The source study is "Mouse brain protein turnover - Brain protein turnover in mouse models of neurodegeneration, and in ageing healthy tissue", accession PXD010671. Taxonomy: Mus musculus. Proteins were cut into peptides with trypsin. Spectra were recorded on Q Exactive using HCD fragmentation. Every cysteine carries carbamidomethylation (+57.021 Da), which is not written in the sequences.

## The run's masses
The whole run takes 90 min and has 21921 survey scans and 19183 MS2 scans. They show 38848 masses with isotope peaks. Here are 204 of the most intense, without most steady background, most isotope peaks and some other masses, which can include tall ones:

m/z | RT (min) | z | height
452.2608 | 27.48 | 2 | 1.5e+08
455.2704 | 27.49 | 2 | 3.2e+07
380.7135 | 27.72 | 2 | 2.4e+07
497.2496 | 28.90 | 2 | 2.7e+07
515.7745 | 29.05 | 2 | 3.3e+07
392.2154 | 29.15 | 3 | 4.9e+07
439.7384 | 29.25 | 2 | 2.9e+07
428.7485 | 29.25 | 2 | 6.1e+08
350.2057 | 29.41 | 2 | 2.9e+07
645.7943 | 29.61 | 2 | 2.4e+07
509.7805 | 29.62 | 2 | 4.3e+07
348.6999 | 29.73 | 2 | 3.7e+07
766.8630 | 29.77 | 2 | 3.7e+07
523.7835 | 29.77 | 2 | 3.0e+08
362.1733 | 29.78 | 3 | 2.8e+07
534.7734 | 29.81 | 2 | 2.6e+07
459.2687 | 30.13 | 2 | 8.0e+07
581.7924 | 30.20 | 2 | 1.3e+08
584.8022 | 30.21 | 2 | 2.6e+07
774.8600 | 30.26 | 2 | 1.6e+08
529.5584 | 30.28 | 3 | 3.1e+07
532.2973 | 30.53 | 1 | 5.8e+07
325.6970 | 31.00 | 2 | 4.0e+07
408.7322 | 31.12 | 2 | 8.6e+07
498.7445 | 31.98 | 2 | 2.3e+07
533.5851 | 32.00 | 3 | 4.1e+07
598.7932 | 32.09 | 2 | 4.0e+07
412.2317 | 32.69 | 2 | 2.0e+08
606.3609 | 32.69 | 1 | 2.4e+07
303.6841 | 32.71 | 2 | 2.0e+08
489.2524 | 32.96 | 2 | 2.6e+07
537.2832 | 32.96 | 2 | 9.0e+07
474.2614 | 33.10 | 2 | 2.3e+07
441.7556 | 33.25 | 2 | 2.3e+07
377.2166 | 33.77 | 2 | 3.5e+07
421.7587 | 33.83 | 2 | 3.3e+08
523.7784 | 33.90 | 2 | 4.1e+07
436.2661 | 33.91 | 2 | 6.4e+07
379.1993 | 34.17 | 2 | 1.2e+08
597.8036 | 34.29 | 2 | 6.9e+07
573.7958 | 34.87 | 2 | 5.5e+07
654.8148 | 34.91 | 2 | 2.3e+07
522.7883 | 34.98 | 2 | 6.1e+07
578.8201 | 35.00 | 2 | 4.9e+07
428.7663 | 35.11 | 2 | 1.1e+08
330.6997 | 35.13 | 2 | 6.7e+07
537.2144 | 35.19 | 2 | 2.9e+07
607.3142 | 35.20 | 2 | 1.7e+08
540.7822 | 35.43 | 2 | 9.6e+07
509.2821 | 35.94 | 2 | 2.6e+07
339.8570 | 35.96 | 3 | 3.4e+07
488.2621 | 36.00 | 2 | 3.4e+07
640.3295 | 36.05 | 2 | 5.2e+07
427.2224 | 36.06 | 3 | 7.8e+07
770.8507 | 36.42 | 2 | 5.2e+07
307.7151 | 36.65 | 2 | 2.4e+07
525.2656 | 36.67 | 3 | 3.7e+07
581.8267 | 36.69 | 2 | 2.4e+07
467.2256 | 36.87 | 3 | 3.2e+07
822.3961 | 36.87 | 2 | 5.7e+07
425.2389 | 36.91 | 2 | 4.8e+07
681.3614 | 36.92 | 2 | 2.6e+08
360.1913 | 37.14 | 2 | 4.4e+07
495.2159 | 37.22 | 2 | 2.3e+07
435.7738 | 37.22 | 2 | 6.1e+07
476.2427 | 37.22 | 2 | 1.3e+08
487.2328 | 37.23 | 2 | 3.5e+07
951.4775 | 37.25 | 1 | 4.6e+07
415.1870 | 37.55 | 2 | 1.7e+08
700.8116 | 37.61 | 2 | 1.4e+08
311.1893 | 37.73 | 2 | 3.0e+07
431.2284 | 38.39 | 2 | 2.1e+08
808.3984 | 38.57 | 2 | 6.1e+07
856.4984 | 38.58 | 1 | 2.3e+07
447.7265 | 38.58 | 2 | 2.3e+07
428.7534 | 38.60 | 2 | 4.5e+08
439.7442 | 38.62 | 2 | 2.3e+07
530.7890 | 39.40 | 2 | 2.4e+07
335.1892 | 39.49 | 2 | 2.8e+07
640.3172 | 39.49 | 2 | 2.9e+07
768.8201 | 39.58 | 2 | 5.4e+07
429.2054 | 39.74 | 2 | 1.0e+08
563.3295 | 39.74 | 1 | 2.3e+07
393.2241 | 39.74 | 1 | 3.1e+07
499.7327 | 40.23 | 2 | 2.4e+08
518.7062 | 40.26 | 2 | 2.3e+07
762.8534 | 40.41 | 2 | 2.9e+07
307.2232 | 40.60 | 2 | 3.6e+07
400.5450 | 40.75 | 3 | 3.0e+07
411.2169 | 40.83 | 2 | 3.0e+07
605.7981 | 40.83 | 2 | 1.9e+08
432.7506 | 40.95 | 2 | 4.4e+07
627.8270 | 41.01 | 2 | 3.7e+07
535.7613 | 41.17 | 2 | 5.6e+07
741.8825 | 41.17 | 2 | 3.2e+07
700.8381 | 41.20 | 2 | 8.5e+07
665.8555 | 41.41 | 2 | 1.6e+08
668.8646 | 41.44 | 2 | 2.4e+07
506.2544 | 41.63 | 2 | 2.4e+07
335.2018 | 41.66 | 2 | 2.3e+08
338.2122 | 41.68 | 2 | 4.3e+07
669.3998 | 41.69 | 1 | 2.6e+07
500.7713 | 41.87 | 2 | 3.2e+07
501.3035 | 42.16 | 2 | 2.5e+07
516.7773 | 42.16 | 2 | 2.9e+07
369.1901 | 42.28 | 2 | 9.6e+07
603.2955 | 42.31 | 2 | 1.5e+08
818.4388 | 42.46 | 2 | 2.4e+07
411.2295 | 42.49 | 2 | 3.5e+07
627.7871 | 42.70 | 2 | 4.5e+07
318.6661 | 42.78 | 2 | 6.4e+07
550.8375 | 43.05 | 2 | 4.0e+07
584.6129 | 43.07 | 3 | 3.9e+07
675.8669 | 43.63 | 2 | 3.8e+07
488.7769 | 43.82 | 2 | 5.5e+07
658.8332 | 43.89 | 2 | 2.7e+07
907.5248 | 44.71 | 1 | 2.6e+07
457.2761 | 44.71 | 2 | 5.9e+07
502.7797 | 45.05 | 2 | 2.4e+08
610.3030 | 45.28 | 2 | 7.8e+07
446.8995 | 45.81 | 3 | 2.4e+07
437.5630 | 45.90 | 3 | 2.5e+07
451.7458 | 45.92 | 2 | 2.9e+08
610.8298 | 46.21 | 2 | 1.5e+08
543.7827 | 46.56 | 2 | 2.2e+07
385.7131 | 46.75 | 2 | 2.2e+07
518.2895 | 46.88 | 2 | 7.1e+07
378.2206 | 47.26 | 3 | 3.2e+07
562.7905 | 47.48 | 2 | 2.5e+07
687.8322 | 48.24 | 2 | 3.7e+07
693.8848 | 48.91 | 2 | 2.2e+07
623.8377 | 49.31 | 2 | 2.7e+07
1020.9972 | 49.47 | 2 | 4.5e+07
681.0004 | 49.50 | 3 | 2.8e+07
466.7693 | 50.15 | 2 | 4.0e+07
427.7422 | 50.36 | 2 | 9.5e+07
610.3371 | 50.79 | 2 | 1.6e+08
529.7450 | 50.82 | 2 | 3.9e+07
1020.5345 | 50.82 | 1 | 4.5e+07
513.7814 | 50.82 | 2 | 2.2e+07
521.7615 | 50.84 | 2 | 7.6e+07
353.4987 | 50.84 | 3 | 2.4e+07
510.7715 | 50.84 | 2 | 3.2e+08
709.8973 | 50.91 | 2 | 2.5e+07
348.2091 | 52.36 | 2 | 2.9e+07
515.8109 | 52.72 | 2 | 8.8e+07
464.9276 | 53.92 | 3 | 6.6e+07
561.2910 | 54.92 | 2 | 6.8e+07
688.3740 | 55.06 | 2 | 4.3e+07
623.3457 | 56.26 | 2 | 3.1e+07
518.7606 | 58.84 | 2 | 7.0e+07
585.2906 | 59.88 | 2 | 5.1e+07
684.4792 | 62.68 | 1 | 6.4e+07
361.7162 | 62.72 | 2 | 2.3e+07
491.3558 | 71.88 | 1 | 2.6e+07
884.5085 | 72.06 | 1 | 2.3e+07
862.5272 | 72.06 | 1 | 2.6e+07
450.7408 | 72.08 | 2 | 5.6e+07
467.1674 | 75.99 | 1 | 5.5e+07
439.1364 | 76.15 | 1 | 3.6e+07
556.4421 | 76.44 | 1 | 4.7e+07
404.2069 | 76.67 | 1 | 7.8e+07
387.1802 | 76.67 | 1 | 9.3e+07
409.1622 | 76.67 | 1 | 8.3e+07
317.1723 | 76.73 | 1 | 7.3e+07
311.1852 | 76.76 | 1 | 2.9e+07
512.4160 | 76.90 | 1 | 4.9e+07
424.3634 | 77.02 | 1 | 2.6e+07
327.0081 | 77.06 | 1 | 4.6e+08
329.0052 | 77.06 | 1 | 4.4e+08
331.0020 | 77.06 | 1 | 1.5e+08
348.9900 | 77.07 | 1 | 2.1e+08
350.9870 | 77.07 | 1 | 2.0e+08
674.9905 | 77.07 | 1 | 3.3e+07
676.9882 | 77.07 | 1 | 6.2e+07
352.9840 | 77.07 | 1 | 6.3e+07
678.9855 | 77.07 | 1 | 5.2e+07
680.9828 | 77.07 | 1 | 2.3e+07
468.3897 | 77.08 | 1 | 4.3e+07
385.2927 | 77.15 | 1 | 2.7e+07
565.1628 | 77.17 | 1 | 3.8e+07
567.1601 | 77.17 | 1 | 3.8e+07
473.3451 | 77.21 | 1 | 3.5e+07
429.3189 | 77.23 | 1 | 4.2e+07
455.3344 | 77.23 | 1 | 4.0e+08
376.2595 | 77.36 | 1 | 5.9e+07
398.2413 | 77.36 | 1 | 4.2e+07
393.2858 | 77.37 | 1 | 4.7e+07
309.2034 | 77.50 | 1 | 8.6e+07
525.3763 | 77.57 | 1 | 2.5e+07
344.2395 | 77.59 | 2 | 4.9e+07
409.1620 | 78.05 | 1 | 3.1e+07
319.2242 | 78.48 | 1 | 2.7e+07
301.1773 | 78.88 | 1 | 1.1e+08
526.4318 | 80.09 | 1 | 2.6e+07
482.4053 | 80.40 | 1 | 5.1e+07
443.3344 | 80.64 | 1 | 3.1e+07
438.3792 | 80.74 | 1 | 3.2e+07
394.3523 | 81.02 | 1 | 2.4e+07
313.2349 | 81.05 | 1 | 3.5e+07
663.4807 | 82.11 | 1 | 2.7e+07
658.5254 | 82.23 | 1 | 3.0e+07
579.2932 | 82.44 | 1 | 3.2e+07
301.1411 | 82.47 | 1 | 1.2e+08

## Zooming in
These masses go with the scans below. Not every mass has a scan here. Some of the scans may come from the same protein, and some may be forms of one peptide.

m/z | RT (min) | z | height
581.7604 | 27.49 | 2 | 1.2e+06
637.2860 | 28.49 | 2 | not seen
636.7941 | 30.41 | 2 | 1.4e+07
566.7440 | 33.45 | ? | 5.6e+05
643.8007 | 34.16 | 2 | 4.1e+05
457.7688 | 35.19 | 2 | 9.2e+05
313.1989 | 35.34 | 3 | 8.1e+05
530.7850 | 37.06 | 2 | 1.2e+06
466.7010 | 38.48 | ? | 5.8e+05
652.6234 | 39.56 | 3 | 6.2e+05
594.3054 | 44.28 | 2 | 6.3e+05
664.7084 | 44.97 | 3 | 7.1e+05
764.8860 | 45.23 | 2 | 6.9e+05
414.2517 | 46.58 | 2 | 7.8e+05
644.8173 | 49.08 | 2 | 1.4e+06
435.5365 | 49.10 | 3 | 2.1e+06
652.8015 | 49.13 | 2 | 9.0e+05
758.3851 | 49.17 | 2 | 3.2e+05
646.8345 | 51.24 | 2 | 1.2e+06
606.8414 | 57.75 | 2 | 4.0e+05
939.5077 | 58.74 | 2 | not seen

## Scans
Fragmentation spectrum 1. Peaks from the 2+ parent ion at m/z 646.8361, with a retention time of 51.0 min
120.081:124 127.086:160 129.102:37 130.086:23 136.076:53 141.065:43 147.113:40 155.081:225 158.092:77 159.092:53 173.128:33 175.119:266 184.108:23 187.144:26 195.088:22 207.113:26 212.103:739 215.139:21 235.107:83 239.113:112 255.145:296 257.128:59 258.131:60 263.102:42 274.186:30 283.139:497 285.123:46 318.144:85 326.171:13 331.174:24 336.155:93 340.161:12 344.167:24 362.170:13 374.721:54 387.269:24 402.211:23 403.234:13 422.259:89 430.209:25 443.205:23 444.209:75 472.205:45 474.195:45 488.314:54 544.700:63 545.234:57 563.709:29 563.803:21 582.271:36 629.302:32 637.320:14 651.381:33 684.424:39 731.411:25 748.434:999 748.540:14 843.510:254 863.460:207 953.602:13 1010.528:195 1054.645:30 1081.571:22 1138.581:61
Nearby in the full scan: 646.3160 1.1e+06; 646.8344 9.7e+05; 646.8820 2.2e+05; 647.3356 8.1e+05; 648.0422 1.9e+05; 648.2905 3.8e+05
Sequence: [+26.0157]-AGGAFDPYTLVR
Conf.: 90%
Protein: Synaptogyrin-1 (Syngr1, O55100)
Fragment matches: {"175.119": "y1+", "274.186": "y2+", "387.269": "y3+", "488.314": "y4+", "651.381": "y5+", "748.434": "y6+", "374.721": "y6++", "863.460": "y7+", "1010.528": "y8+", "1081.571": "y9+", "1138.581": "y10+", "155.081": "b2+", "212.103": "b3+", "283.139": "b4+", "430.209": "b5+", "545.234": "b6+", "158.092": "y1-NH3+", "731.411": "y6-NH3+", "127.086": "a2+", "184.108": "a3+", "255.145": "a4+", "402.211": "a5+", "187.144": "internal TL-CO", "215.139": "internal TL", "235.107": "internal FD-CO", "263.102": "internal FD", "362.170": "internal PYT", "120.081": "F immonium", "136.076": "Y immonium"}

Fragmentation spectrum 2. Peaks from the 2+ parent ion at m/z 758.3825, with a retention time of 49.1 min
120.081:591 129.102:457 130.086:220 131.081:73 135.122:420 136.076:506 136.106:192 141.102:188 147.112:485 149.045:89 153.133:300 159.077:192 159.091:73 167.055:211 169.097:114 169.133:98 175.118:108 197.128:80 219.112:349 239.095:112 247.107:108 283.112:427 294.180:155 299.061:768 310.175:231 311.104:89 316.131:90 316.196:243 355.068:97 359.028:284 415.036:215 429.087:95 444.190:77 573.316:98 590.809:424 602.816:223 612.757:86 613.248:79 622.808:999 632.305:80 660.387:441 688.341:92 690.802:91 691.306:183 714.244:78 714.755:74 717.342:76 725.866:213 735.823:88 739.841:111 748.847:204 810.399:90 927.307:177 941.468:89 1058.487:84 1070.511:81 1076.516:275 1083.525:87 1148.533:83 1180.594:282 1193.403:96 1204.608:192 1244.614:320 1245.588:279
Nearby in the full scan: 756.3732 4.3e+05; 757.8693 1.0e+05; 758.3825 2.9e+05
Sequence: SAIPAM[+15.9949]QLDCFIK[+6.0201]
Conf.: 99%
Protein: Peflin (Pef1, Q8BFY6)
Fragment matches: {"153.133": "y1+", "573.316": "y4+", "688.341": "y5+", "1076.516": "y8+", "1244.614": "y10+", "622.808": "y10++", "159.077": "b2+", "135.122": "y1-H2O+", "136.106": "y1-NH3+", "590.809": "y10-CH4SO++", "131.081": "a2+", "316.131": "internal PAM[+15.9949]", "444.190": "internal PAM[+15.9949]Q", "120.081": "F immonium"}

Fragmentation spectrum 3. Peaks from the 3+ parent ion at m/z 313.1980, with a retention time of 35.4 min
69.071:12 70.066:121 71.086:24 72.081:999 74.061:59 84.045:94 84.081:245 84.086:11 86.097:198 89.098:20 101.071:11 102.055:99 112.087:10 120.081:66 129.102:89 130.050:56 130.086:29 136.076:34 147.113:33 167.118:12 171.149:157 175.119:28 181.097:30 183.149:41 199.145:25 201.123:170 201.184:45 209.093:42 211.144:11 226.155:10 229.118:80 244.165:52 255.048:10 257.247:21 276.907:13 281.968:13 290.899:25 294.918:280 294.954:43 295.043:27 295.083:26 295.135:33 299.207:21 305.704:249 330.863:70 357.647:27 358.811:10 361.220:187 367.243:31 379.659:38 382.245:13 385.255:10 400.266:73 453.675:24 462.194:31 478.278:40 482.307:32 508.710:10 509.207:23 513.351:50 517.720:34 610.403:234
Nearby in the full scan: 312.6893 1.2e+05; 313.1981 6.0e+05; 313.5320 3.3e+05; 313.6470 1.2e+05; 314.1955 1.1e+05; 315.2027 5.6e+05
Sequence: VVEPIRPK
Conf.: 99%
Protein: 2-aminoethanethiol dioxygenase (Ado, Q6PDY2)
Fragment matches: {"147.113": "y1+", "74.061": "y1++", "244.165": "y2+", "400.266": "y3+", "513.351": "y4+", "610.403": "y5+", "305.704": "y5++", "199.145": "b2+", "129.102": "y1-H2O+", "130.086": "y1-NH3+", "226.155": "y2-H2O+", "361.220": "y6-H2O++", "171.149": "a2+", "183.149": "internal PI-CO", "201.123": "internal VE-CO", "211.144": "internal PI", "229.118": "internal VE", "367.243": "internal PIR", "70.066": "P immonium", "72.081": "V immonium", "84.045": "E-H2O immonium", "84.081": "K-NH3 immonium", "86.097": "L/I immonium", "102.055": "E immonium", "112.087": "R-NH3 immonium"}

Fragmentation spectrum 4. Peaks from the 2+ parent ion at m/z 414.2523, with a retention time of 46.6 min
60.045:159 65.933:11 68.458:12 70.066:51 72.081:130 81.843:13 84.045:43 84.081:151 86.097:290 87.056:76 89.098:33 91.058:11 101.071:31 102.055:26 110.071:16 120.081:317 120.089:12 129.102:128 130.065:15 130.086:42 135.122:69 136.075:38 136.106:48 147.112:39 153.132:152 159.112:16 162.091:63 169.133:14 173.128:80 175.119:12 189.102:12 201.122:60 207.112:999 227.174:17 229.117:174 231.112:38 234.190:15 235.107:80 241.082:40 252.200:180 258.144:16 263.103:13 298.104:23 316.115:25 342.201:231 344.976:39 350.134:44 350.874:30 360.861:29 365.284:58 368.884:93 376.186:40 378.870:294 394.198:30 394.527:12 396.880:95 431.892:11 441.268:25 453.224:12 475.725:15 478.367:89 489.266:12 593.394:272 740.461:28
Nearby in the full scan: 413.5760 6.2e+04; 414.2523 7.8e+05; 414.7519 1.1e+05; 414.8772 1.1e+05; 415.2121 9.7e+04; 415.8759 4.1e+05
Sequence: SFDLLVK[+6.0201]
Conf.: 99%
Protein: Calcyclin-binding protein (Cacybp, Q9CXW3)
Fragment matches: {"153.132": "y1+", "252.200": "y2+", "365.284": "y3+", "478.367": "y4+", "593.394": "y5+", "740.461": "y6+", "235.107": "b2+", "350.134": "b3+", "135.122": "y1-H2O+", "136.106": "y1-NH3+", "234.190": "y2-H2O+", "60.045": "a1+", "207.112": "a2+", "201.122": "internal DL-CO", "227.174": "internal LL", "229.117": "internal DL", "263.103": "internal FD", "342.201": "internal DLL", "376.186": "internal FDL", "441.268": "internal DLLV", "489.266": "internal FDLL", "72.081": "V immonium", "86.097": "L/I immonium", "120.081": "F immonium"}

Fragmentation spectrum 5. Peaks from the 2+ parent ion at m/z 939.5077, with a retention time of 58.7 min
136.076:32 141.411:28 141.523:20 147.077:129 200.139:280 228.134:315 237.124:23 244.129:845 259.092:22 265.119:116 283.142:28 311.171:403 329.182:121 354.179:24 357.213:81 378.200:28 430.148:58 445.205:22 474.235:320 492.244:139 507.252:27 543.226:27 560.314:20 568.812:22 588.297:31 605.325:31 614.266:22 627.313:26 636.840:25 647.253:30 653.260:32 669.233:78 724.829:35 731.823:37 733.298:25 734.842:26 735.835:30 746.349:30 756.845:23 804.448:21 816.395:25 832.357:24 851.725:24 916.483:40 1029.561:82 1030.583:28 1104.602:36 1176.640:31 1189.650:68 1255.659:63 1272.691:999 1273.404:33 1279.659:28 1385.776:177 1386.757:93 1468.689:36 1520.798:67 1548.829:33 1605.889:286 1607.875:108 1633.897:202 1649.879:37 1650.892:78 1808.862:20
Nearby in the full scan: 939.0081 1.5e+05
Sequence: unknown

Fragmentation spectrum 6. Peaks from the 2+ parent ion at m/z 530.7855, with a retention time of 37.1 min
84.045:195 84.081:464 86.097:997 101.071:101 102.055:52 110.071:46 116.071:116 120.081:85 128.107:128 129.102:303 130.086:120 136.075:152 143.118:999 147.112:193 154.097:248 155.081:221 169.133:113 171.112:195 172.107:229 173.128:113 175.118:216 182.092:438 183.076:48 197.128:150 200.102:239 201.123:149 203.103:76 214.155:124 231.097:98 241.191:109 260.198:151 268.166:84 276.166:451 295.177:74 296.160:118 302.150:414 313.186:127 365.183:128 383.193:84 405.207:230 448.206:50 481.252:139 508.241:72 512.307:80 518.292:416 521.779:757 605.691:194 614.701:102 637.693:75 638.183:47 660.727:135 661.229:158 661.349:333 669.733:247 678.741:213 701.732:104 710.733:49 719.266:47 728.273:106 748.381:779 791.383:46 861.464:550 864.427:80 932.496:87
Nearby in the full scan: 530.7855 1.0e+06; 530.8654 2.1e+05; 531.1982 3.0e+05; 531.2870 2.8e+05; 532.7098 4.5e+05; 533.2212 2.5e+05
Sequence: QALSNMLQR
Conf.: 75%
Protein: Mediator of RNA polymerase II transcription subunit 12-like protein (Med12l, Q8BQM9), if the peptide is right
Fragment matches: {"175.118": "y1+", "661.349": "y5+", "748.381": "y6+", "861.464": "y7+", "932.496": "y8+", "200.102": "b2+", "313.186": "b3+", "182.092": "b2-H2O+", "183.076": "b2-NH3+", "295.177": "b3-H2O+", "296.160": "b3-NH3+", "383.193": "b4-NH3+", "101.071": "a1+", "172.107": "a2+", "521.779": "precursor-H2O++", "84.045": "Q-NH3 immonium", "86.097": "L/I immonium"}

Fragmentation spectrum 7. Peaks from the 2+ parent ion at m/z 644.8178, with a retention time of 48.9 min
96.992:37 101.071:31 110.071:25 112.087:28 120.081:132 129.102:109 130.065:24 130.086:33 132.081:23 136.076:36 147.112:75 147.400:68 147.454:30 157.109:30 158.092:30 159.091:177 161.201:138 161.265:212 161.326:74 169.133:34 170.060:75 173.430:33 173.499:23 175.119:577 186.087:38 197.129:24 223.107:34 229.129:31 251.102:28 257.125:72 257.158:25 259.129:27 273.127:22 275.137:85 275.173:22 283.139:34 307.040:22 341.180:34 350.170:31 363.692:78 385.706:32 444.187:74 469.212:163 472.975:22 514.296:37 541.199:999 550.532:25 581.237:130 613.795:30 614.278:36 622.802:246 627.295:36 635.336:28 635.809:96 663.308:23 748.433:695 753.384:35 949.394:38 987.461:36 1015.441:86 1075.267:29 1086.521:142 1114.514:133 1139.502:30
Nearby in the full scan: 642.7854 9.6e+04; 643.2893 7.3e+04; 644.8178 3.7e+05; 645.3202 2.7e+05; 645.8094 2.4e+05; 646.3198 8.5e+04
Sequence: not identified

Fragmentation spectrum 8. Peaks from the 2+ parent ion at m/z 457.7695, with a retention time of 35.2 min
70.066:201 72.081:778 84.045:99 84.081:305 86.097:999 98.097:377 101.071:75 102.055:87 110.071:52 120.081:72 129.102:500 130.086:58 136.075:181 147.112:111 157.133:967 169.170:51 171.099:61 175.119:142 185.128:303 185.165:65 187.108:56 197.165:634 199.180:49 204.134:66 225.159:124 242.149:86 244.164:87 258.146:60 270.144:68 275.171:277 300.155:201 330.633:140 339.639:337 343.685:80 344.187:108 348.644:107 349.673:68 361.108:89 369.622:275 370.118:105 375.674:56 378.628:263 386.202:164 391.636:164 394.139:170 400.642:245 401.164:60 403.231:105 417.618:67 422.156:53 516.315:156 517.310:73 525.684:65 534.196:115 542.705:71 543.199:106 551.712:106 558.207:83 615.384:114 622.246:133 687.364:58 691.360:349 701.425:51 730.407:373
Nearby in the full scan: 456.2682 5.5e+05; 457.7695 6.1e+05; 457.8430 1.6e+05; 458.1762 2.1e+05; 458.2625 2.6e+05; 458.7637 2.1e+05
Sequence: ALDVIQAGK
Conf.: 99%
Protein: DnaJ homolog subfamily C member 8 (Dnajc8, Q6NZB0)
Fragment matches: {"147.112": "y1+", "204.134": "y2+", "275.171": "y3+", "403.231": "y4+", "516.315": "y5+", "615.384": "y6+", "730.407": "y7+", "185.128": "b2+", "300.155": "b3+", "129.102": "y1-H2O+", "130.086": "y1-NH3+", "187.108": "y2-NH3+", "258.146": "y3-NH3+", "386.202": "y4-NH3+", "157.133": "a2+", "242.149": "internal IQ", "72.081": "V immonium", "84.045": "Q-NH3 immonium", "84.081": "K-NH3 immonium", "86.097": "L/I immonium", "101.071": "Q immonium"}

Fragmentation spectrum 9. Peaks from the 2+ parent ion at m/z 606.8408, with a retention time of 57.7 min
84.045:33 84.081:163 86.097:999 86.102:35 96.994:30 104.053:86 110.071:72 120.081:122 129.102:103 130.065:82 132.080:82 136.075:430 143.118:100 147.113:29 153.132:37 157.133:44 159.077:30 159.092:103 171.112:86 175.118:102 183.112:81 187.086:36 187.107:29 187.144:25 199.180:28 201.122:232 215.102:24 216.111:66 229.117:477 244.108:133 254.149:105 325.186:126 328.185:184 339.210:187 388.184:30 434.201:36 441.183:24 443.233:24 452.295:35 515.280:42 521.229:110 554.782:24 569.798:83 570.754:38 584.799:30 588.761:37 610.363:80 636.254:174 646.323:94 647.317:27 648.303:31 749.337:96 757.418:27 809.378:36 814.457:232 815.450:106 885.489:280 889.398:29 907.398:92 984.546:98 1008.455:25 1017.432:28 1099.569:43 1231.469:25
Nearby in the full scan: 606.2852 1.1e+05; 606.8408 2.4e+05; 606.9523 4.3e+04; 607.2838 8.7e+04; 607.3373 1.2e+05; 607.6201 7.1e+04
Sequence: IDVAGFSALWK[+6.0201]
Conf.: 99%
Protein: Peflin (Pef1, Q8BFY6)
Fragment matches: {"153.132": "y1+", "339.210": "y2+", "452.295": "y3+", "610.363": "y5+", "814.457": "y7+", "885.489": "y8+", "229.117": "b2+", "328.185": "b3+", "201.122": "a2+", "143.118": "internal VA-CO", "159.077": "internal SA", "171.112": "internal VA", "187.107": "internal DV-CO", "215.102": "internal DV", "86.097": "L/I immonium", "120.081": "F immonium", "159.092": "W immonium"}

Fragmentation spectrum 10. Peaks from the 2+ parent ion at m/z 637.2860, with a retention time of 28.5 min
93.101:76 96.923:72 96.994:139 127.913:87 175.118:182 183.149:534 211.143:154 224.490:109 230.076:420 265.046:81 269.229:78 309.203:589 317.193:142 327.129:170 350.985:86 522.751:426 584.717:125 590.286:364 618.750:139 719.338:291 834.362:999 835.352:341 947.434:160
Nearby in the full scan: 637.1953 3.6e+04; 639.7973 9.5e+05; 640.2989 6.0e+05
Sequence: DNPLN[+0.9840]EGTDAAR
Conf.: 99%
Protein: Synaptogyrin-1 (Syngr1, O55100)
Fragment matches: {"175.118": "y1+", "317.193": "y3+", "590.286": "y6+", "719.338": "y7+", "834.362": "y8+", "947.434": "y9+", "522.751": "y10++", "230.076": "b2+", "327.129": "b3+", "183.149": "internal PL-CO", "211.143": "internal PL"}

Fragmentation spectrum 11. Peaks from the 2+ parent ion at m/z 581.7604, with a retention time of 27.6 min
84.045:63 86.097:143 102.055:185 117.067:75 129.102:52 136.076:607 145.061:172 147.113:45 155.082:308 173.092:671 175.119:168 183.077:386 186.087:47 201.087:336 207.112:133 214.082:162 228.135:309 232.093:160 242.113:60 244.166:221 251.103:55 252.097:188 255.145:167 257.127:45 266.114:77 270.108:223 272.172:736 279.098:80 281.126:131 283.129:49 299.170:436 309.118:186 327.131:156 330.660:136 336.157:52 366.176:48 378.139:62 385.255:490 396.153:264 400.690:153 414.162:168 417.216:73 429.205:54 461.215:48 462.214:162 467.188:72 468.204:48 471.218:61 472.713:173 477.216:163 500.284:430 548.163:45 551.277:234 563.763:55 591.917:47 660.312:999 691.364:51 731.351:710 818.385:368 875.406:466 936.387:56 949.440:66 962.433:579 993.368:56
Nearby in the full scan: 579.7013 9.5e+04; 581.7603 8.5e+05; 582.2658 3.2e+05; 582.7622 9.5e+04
Sequence: EASGSACDLPR
Conf.: 99%
Protein: 2-aminoethanethiol dioxygenase (Ado, Q6PDY2)
Fragment matches: {"175.119": "y1+", "272.172": "y2+", "385.255": "y3+", "500.284": "y4+", "660.312": "y5+", "330.660": "y5++", "731.351": "y6+", "366.176": "y6++", "818.385": "y7+", "875.406": "y8+", "962.433": "y9+", "201.087": "b2+", "255.145": "y2-NH3+", "400.690": "y7-H2O++", "429.205": "y8-H2O++", "472.713": "y9-H2O++", "183.077": "b2-H2O+", "270.108": "b3-H2O+", "327.131": "b4-H2O+", "414.162": "b5-H2O+", "102.055": "a1+", "173.092": "a2+", "117.067": "internal SG-CO", "145.061": "internal SG", "214.082": "internal SGS-H2O", "232.093": "internal SGS", "84.045": "E-H2O immonium", "86.097": "L/I immonium"}

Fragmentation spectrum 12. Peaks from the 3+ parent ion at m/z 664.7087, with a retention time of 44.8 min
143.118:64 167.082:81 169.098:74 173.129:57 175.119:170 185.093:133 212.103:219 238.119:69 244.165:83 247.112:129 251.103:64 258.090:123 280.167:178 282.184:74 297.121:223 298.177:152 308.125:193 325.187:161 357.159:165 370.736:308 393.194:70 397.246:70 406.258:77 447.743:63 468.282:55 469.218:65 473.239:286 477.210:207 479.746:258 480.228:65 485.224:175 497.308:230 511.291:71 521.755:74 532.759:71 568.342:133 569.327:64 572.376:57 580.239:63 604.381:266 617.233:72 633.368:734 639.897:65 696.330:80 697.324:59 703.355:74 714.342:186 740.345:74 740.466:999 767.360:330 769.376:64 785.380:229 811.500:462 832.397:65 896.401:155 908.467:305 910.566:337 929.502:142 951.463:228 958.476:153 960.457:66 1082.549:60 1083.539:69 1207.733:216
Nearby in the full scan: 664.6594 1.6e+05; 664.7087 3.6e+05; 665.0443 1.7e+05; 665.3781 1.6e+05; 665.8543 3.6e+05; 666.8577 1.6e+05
Sequence: QGQETAVAPSLVAPALSKPK
Conf.: 90%
Protein: Microtubule-associated protein RP/EB family member 1 (Mapre1, Q61166)
Fragment matches: {"244.165": "y2+", "572.376": "y5+", "740.466": "y7+", "370.736": "y7++", "811.500": "y8+", "406.258": "y8++", "910.566": "y9+", "1207.733": "y12+", "604.381": "y12++", "639.897": "y13++", "714.342": "b7+", "785.380": "b8+", "1082.549": "b11+", "397.246": "y8-H2O++", "297.121": "b3-NH3+", "696.330": "b7-H2O+", "697.324": "b7-NH3+", "767.360": "b8-H2O+", "951.463": "b10-H2O+", "167.082": "internal PS-H2O", "169.098": "internal AP", "185.093": "internal PS", "280.167": "internal PSL-H2O", "282.184": "internal PAL", "298.177": "internal PSL", "468.282": "internal PSLVA", "497.308": "internal PALSK"}

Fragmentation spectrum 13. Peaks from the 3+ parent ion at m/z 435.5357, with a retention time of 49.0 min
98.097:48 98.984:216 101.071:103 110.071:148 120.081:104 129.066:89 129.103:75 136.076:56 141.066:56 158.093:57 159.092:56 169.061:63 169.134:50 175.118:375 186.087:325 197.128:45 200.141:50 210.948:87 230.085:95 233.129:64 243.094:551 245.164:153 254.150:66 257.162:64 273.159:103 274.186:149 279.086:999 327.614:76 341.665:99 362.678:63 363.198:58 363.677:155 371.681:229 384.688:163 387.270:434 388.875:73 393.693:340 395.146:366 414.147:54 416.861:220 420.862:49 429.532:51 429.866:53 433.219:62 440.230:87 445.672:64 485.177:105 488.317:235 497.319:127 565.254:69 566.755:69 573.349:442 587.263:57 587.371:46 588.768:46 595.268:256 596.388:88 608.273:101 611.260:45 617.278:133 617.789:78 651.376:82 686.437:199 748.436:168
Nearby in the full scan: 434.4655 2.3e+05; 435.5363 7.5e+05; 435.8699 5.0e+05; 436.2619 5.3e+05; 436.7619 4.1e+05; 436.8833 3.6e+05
Relative to scan 1, this peptide measures about 11.93 Da heavier. The peaks in common include that scan's y1+, y2+, y3+, y4+, y5+ and y6+.
Sequence: AGGAFDPYTLVR plus a calcium ion in place of two protons (+37.947 Da), site not determined
Conf.: 90%
Protein: Synaptogyrin-1 (Syngr1, O55100)
Fragment matches: {"175.118": "y1+", "274.186": "y2+", "387.270": "y3+", "488.317": "y4+", "651.376": "y5+", "748.436": "y6+", "588.768": "y10++", "617.278": "y11++", "129.066": "b2+", "186.087": "b3+", "257.162": "y2-NH3+", "608.273": "y11-H2O++", "101.071": "a2+", "158.093": "a3+", "429.532": "precursor-H2O+++", "120.081": "F immonium", "136.076": "Y immonium", "429.866": "precursor-H2O+++ iso1"}

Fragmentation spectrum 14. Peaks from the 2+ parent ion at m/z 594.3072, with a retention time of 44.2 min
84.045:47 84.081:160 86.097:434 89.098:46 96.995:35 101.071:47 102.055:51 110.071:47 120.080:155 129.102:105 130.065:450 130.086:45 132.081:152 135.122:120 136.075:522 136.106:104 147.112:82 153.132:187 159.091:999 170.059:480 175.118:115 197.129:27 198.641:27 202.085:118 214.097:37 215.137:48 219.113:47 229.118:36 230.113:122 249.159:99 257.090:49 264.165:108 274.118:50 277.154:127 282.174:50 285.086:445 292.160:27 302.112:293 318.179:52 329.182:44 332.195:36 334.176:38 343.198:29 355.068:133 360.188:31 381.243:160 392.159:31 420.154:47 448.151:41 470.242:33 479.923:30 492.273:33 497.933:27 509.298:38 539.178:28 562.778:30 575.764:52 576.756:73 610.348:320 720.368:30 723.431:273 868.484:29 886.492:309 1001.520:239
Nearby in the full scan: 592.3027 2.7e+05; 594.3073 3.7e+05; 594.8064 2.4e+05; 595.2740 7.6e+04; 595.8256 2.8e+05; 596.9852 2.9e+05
Sequence: WDYLTQVEK[+6.0201]
Conf.: 99%
Protein: Calcyclin-binding protein (Cacybp, Q9CXW3)
Fragment matches: {"153.132": "y1+", "282.174": "y2+", "381.243": "y3+", "509.298": "y4+", "610.348": "y5+", "723.431": "y6+", "886.492": "y7+", "1001.520": "y8+", "302.112": "b2+", "135.122": "y1-H2O+", "136.106": "y1-NH3+", "264.165": "y2-H2O+", "492.273": "y4-NH3+", "868.484": "y7-H2O+", "274.118": "a2+", "197.129": "internal LT-H2O", "215.137": "internal LT", "229.118": "internal VE", "230.113": "internal TQ", "249.159": "internal YL-CO", "277.154": "internal YL", "329.182": "internal TQV", "343.198": "internal LTQ", "84.045": "E-H2O immonium", "86.097": "L/I immonium", "101.071": "Q immonium", "102.055": "E immonium", "136.075": "Y immonium", "159.091": "W immonium"}

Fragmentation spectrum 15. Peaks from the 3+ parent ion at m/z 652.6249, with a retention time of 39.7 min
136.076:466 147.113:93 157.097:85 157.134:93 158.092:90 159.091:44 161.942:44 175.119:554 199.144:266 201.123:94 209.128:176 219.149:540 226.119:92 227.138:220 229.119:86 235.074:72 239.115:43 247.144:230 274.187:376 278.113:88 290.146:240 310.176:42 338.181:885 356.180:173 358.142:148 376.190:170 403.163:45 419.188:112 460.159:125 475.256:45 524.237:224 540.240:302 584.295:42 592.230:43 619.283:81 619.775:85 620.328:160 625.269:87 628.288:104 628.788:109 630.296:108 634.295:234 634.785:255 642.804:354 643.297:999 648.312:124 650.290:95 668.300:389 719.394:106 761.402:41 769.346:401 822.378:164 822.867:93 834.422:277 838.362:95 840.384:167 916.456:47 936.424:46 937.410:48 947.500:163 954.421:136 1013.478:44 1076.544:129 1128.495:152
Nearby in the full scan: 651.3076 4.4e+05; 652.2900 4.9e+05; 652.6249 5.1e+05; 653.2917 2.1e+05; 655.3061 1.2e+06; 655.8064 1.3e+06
Sequence: unknown

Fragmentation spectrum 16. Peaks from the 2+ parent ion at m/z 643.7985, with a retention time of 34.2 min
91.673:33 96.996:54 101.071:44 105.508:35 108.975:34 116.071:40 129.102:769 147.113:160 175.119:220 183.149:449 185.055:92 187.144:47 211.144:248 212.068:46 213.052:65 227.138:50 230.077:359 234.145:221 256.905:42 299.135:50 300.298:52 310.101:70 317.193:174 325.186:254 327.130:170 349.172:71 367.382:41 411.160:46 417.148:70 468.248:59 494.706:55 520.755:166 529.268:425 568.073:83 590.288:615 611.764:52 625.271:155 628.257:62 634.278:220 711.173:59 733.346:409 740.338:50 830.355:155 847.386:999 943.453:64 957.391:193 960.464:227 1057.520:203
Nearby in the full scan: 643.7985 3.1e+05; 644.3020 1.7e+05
Relative to scan 10, the neutral mass is about 13.03 Da heavier. Recurring here: scan 10's b2+, b3+, y1+, y3+ and y6+. Shifted by that mass, divided by the ion's charge: scan 10's y8+ to 847.386, y9+ to 960.464, y10++ to 529.268.
Sequence: DNPLNE[+14.0157]GTDAAR
Conf.: 90%
Protein: Synaptogyrin-1 (Syngr1, O55100)
Fragment matches: {"175.119": "y1+", "317.193": "y3+", "590.288": "y6+", "733.346": "y7+", "847.386": "y8+", "960.464": "y9+", "1057.520": "y10+", "529.268": "y10++", "230.077": "b2+", "327.130": "b3+", "830.355": "y8-NH3+", "943.453": "y9-NH3+", "520.755": "y10-NH3++", "212.068": "b2-H2O+", "213.052": "b2-NH3+", "310.101": "b3-NH3+", "299.135": "a3+", "183.149": "internal PL-CO", "211.144": "internal PL", "325.186": "internal NPL"}

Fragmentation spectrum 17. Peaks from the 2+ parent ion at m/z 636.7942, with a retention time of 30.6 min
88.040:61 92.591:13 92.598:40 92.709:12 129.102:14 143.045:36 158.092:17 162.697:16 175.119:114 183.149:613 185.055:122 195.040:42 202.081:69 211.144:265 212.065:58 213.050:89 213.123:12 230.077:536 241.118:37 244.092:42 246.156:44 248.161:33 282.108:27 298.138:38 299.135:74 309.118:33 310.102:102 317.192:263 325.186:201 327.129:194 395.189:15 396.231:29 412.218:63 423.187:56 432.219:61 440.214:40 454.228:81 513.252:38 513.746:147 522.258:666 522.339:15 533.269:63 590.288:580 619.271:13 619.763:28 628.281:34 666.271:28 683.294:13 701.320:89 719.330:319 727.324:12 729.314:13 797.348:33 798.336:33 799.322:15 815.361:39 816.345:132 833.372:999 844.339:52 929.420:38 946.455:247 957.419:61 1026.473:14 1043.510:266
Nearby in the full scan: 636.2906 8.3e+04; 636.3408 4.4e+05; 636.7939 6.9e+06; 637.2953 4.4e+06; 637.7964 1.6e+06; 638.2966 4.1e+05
Against scan 10, this peptide measures about 0.98 Da lighter. The peaks in common include scan 10's b2+, b3+, y1+, y3+, y6+ and y7+. Shifted by that mass, divided by the ion's charge: that scan's y8+ to 833.372, y9+ to 946.455, y10++ to 522.258.
Sequence: DNPLNEGTDAAR
Conf.: 99%
Protein: Synaptogyrin-1 (Syngr1, O55100)
Fragment matches: {"175.119": "y1+", "246.156": "y2+", "317.192": "y3+", "432.219": "y4+", "533.269": "y5+", "590.288": "y6+", "719.330": "y7+", "833.372": "y8+", "946.455": "y9+", "1043.510": "y10+", "522.258": "y10++", "230.077": "b2+", "327.129": "b3+", "440.214": "b4+", "683.294": "b6+", "158.092": "y1-NH3+", "701.320": "y7-H2O+", "815.361": "y8-H2O+", "816.345": "y8-NH3+", "1026.473": "y10-NH3+", "513.252": "y10-H2O++", "513.746": "y10-NH3++", "212.065": "b2-H2O+", "213.050": "b2-NH3+", "309.118": "b3-H2O+", "310.102": "b3-NH3+", "423.187": "b4-NH3+", "666.271": "b6-NH3+", "88.040": "a1+", "202.081": "a2+", "299.135": "a3+", "412.218": "a4+", "628.281": "precursor-NH3++", "183.149": "internal PL-CO", "211.144": "internal PL", "244.092": "internal NE", "325.186": "internal NPL", "454.228": "internal PLNE"}

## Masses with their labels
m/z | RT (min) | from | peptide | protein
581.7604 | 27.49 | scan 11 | EASGSACDLPR | Ado
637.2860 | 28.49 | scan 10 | DNPLN[+0.9840]EGTDAAR | Syngr1
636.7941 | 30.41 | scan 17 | DNPLNEGTDAAR | Syngr1
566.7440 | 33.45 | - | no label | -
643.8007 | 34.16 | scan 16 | DNPLNE[+14.0157]GTDAAR | Syngr1
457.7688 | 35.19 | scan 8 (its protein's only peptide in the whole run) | ALDVIQAGK | Dnajc8 (rests on one peptide)
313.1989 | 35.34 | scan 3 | VVEPIRPK | Ado
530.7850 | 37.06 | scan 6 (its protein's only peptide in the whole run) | QALSNMLQR (uncertain) | Med12l, if the peptide is right (rests on one peptide)
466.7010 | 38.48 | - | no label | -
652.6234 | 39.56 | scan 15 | no label | -
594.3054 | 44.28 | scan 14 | WDYLTQVEK[+6.0201] | Cacybp
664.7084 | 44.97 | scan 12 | QGQETAVAPSLVAPALSKPK | Mapre1
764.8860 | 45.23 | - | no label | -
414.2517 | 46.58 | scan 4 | SFDLLVK[+6.0201] | Cacybp
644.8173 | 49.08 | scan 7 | no label | -
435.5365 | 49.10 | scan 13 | AGGAFDPYTLVR with a calcium ion in place of two protons (+37.947 Da) (unlocalised) | Syngr1
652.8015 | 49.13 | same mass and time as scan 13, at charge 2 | AGGAFDPYTLVR + a calcium ion in place of two protons (+37.947 Da) (site open) | Syngr1
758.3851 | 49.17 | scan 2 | SAIPAM[+15.9949]QLDCFIK[+6.0201] | Pef1
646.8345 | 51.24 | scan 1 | [+26.0157]-AGGAFDPYTLVR | Syngr1
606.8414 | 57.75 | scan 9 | IDVAGFSALWK[+6.0201] | Pef1
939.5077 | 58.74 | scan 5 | no label | -

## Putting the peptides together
- Scans 1, 10, 13, 16 and 17: 2 peptides of Synaptogyrin-1 (Syngr1, O55100). These scans cover residues 11-22 and 137-148 of its 234 residues.
- Scans 2 and 9: 2 peptides of Peflin (Pef1, Q8BFY6). These scans cover residues 162-172 and 224-236 of its 275 residues.
- Scans 3 and 11: 2 peptides of 2-aminoethanethiol dioxygenase (Ado, Q6PDY2). These scans cover residues 211-229 of its 256 residues.
- Scans 4 and 14: 2 peptides of Calcyclin-binding protein (Cacybp, Q9CXW3). These scans cover residues 113-119 and 164-172 of its 229 residues.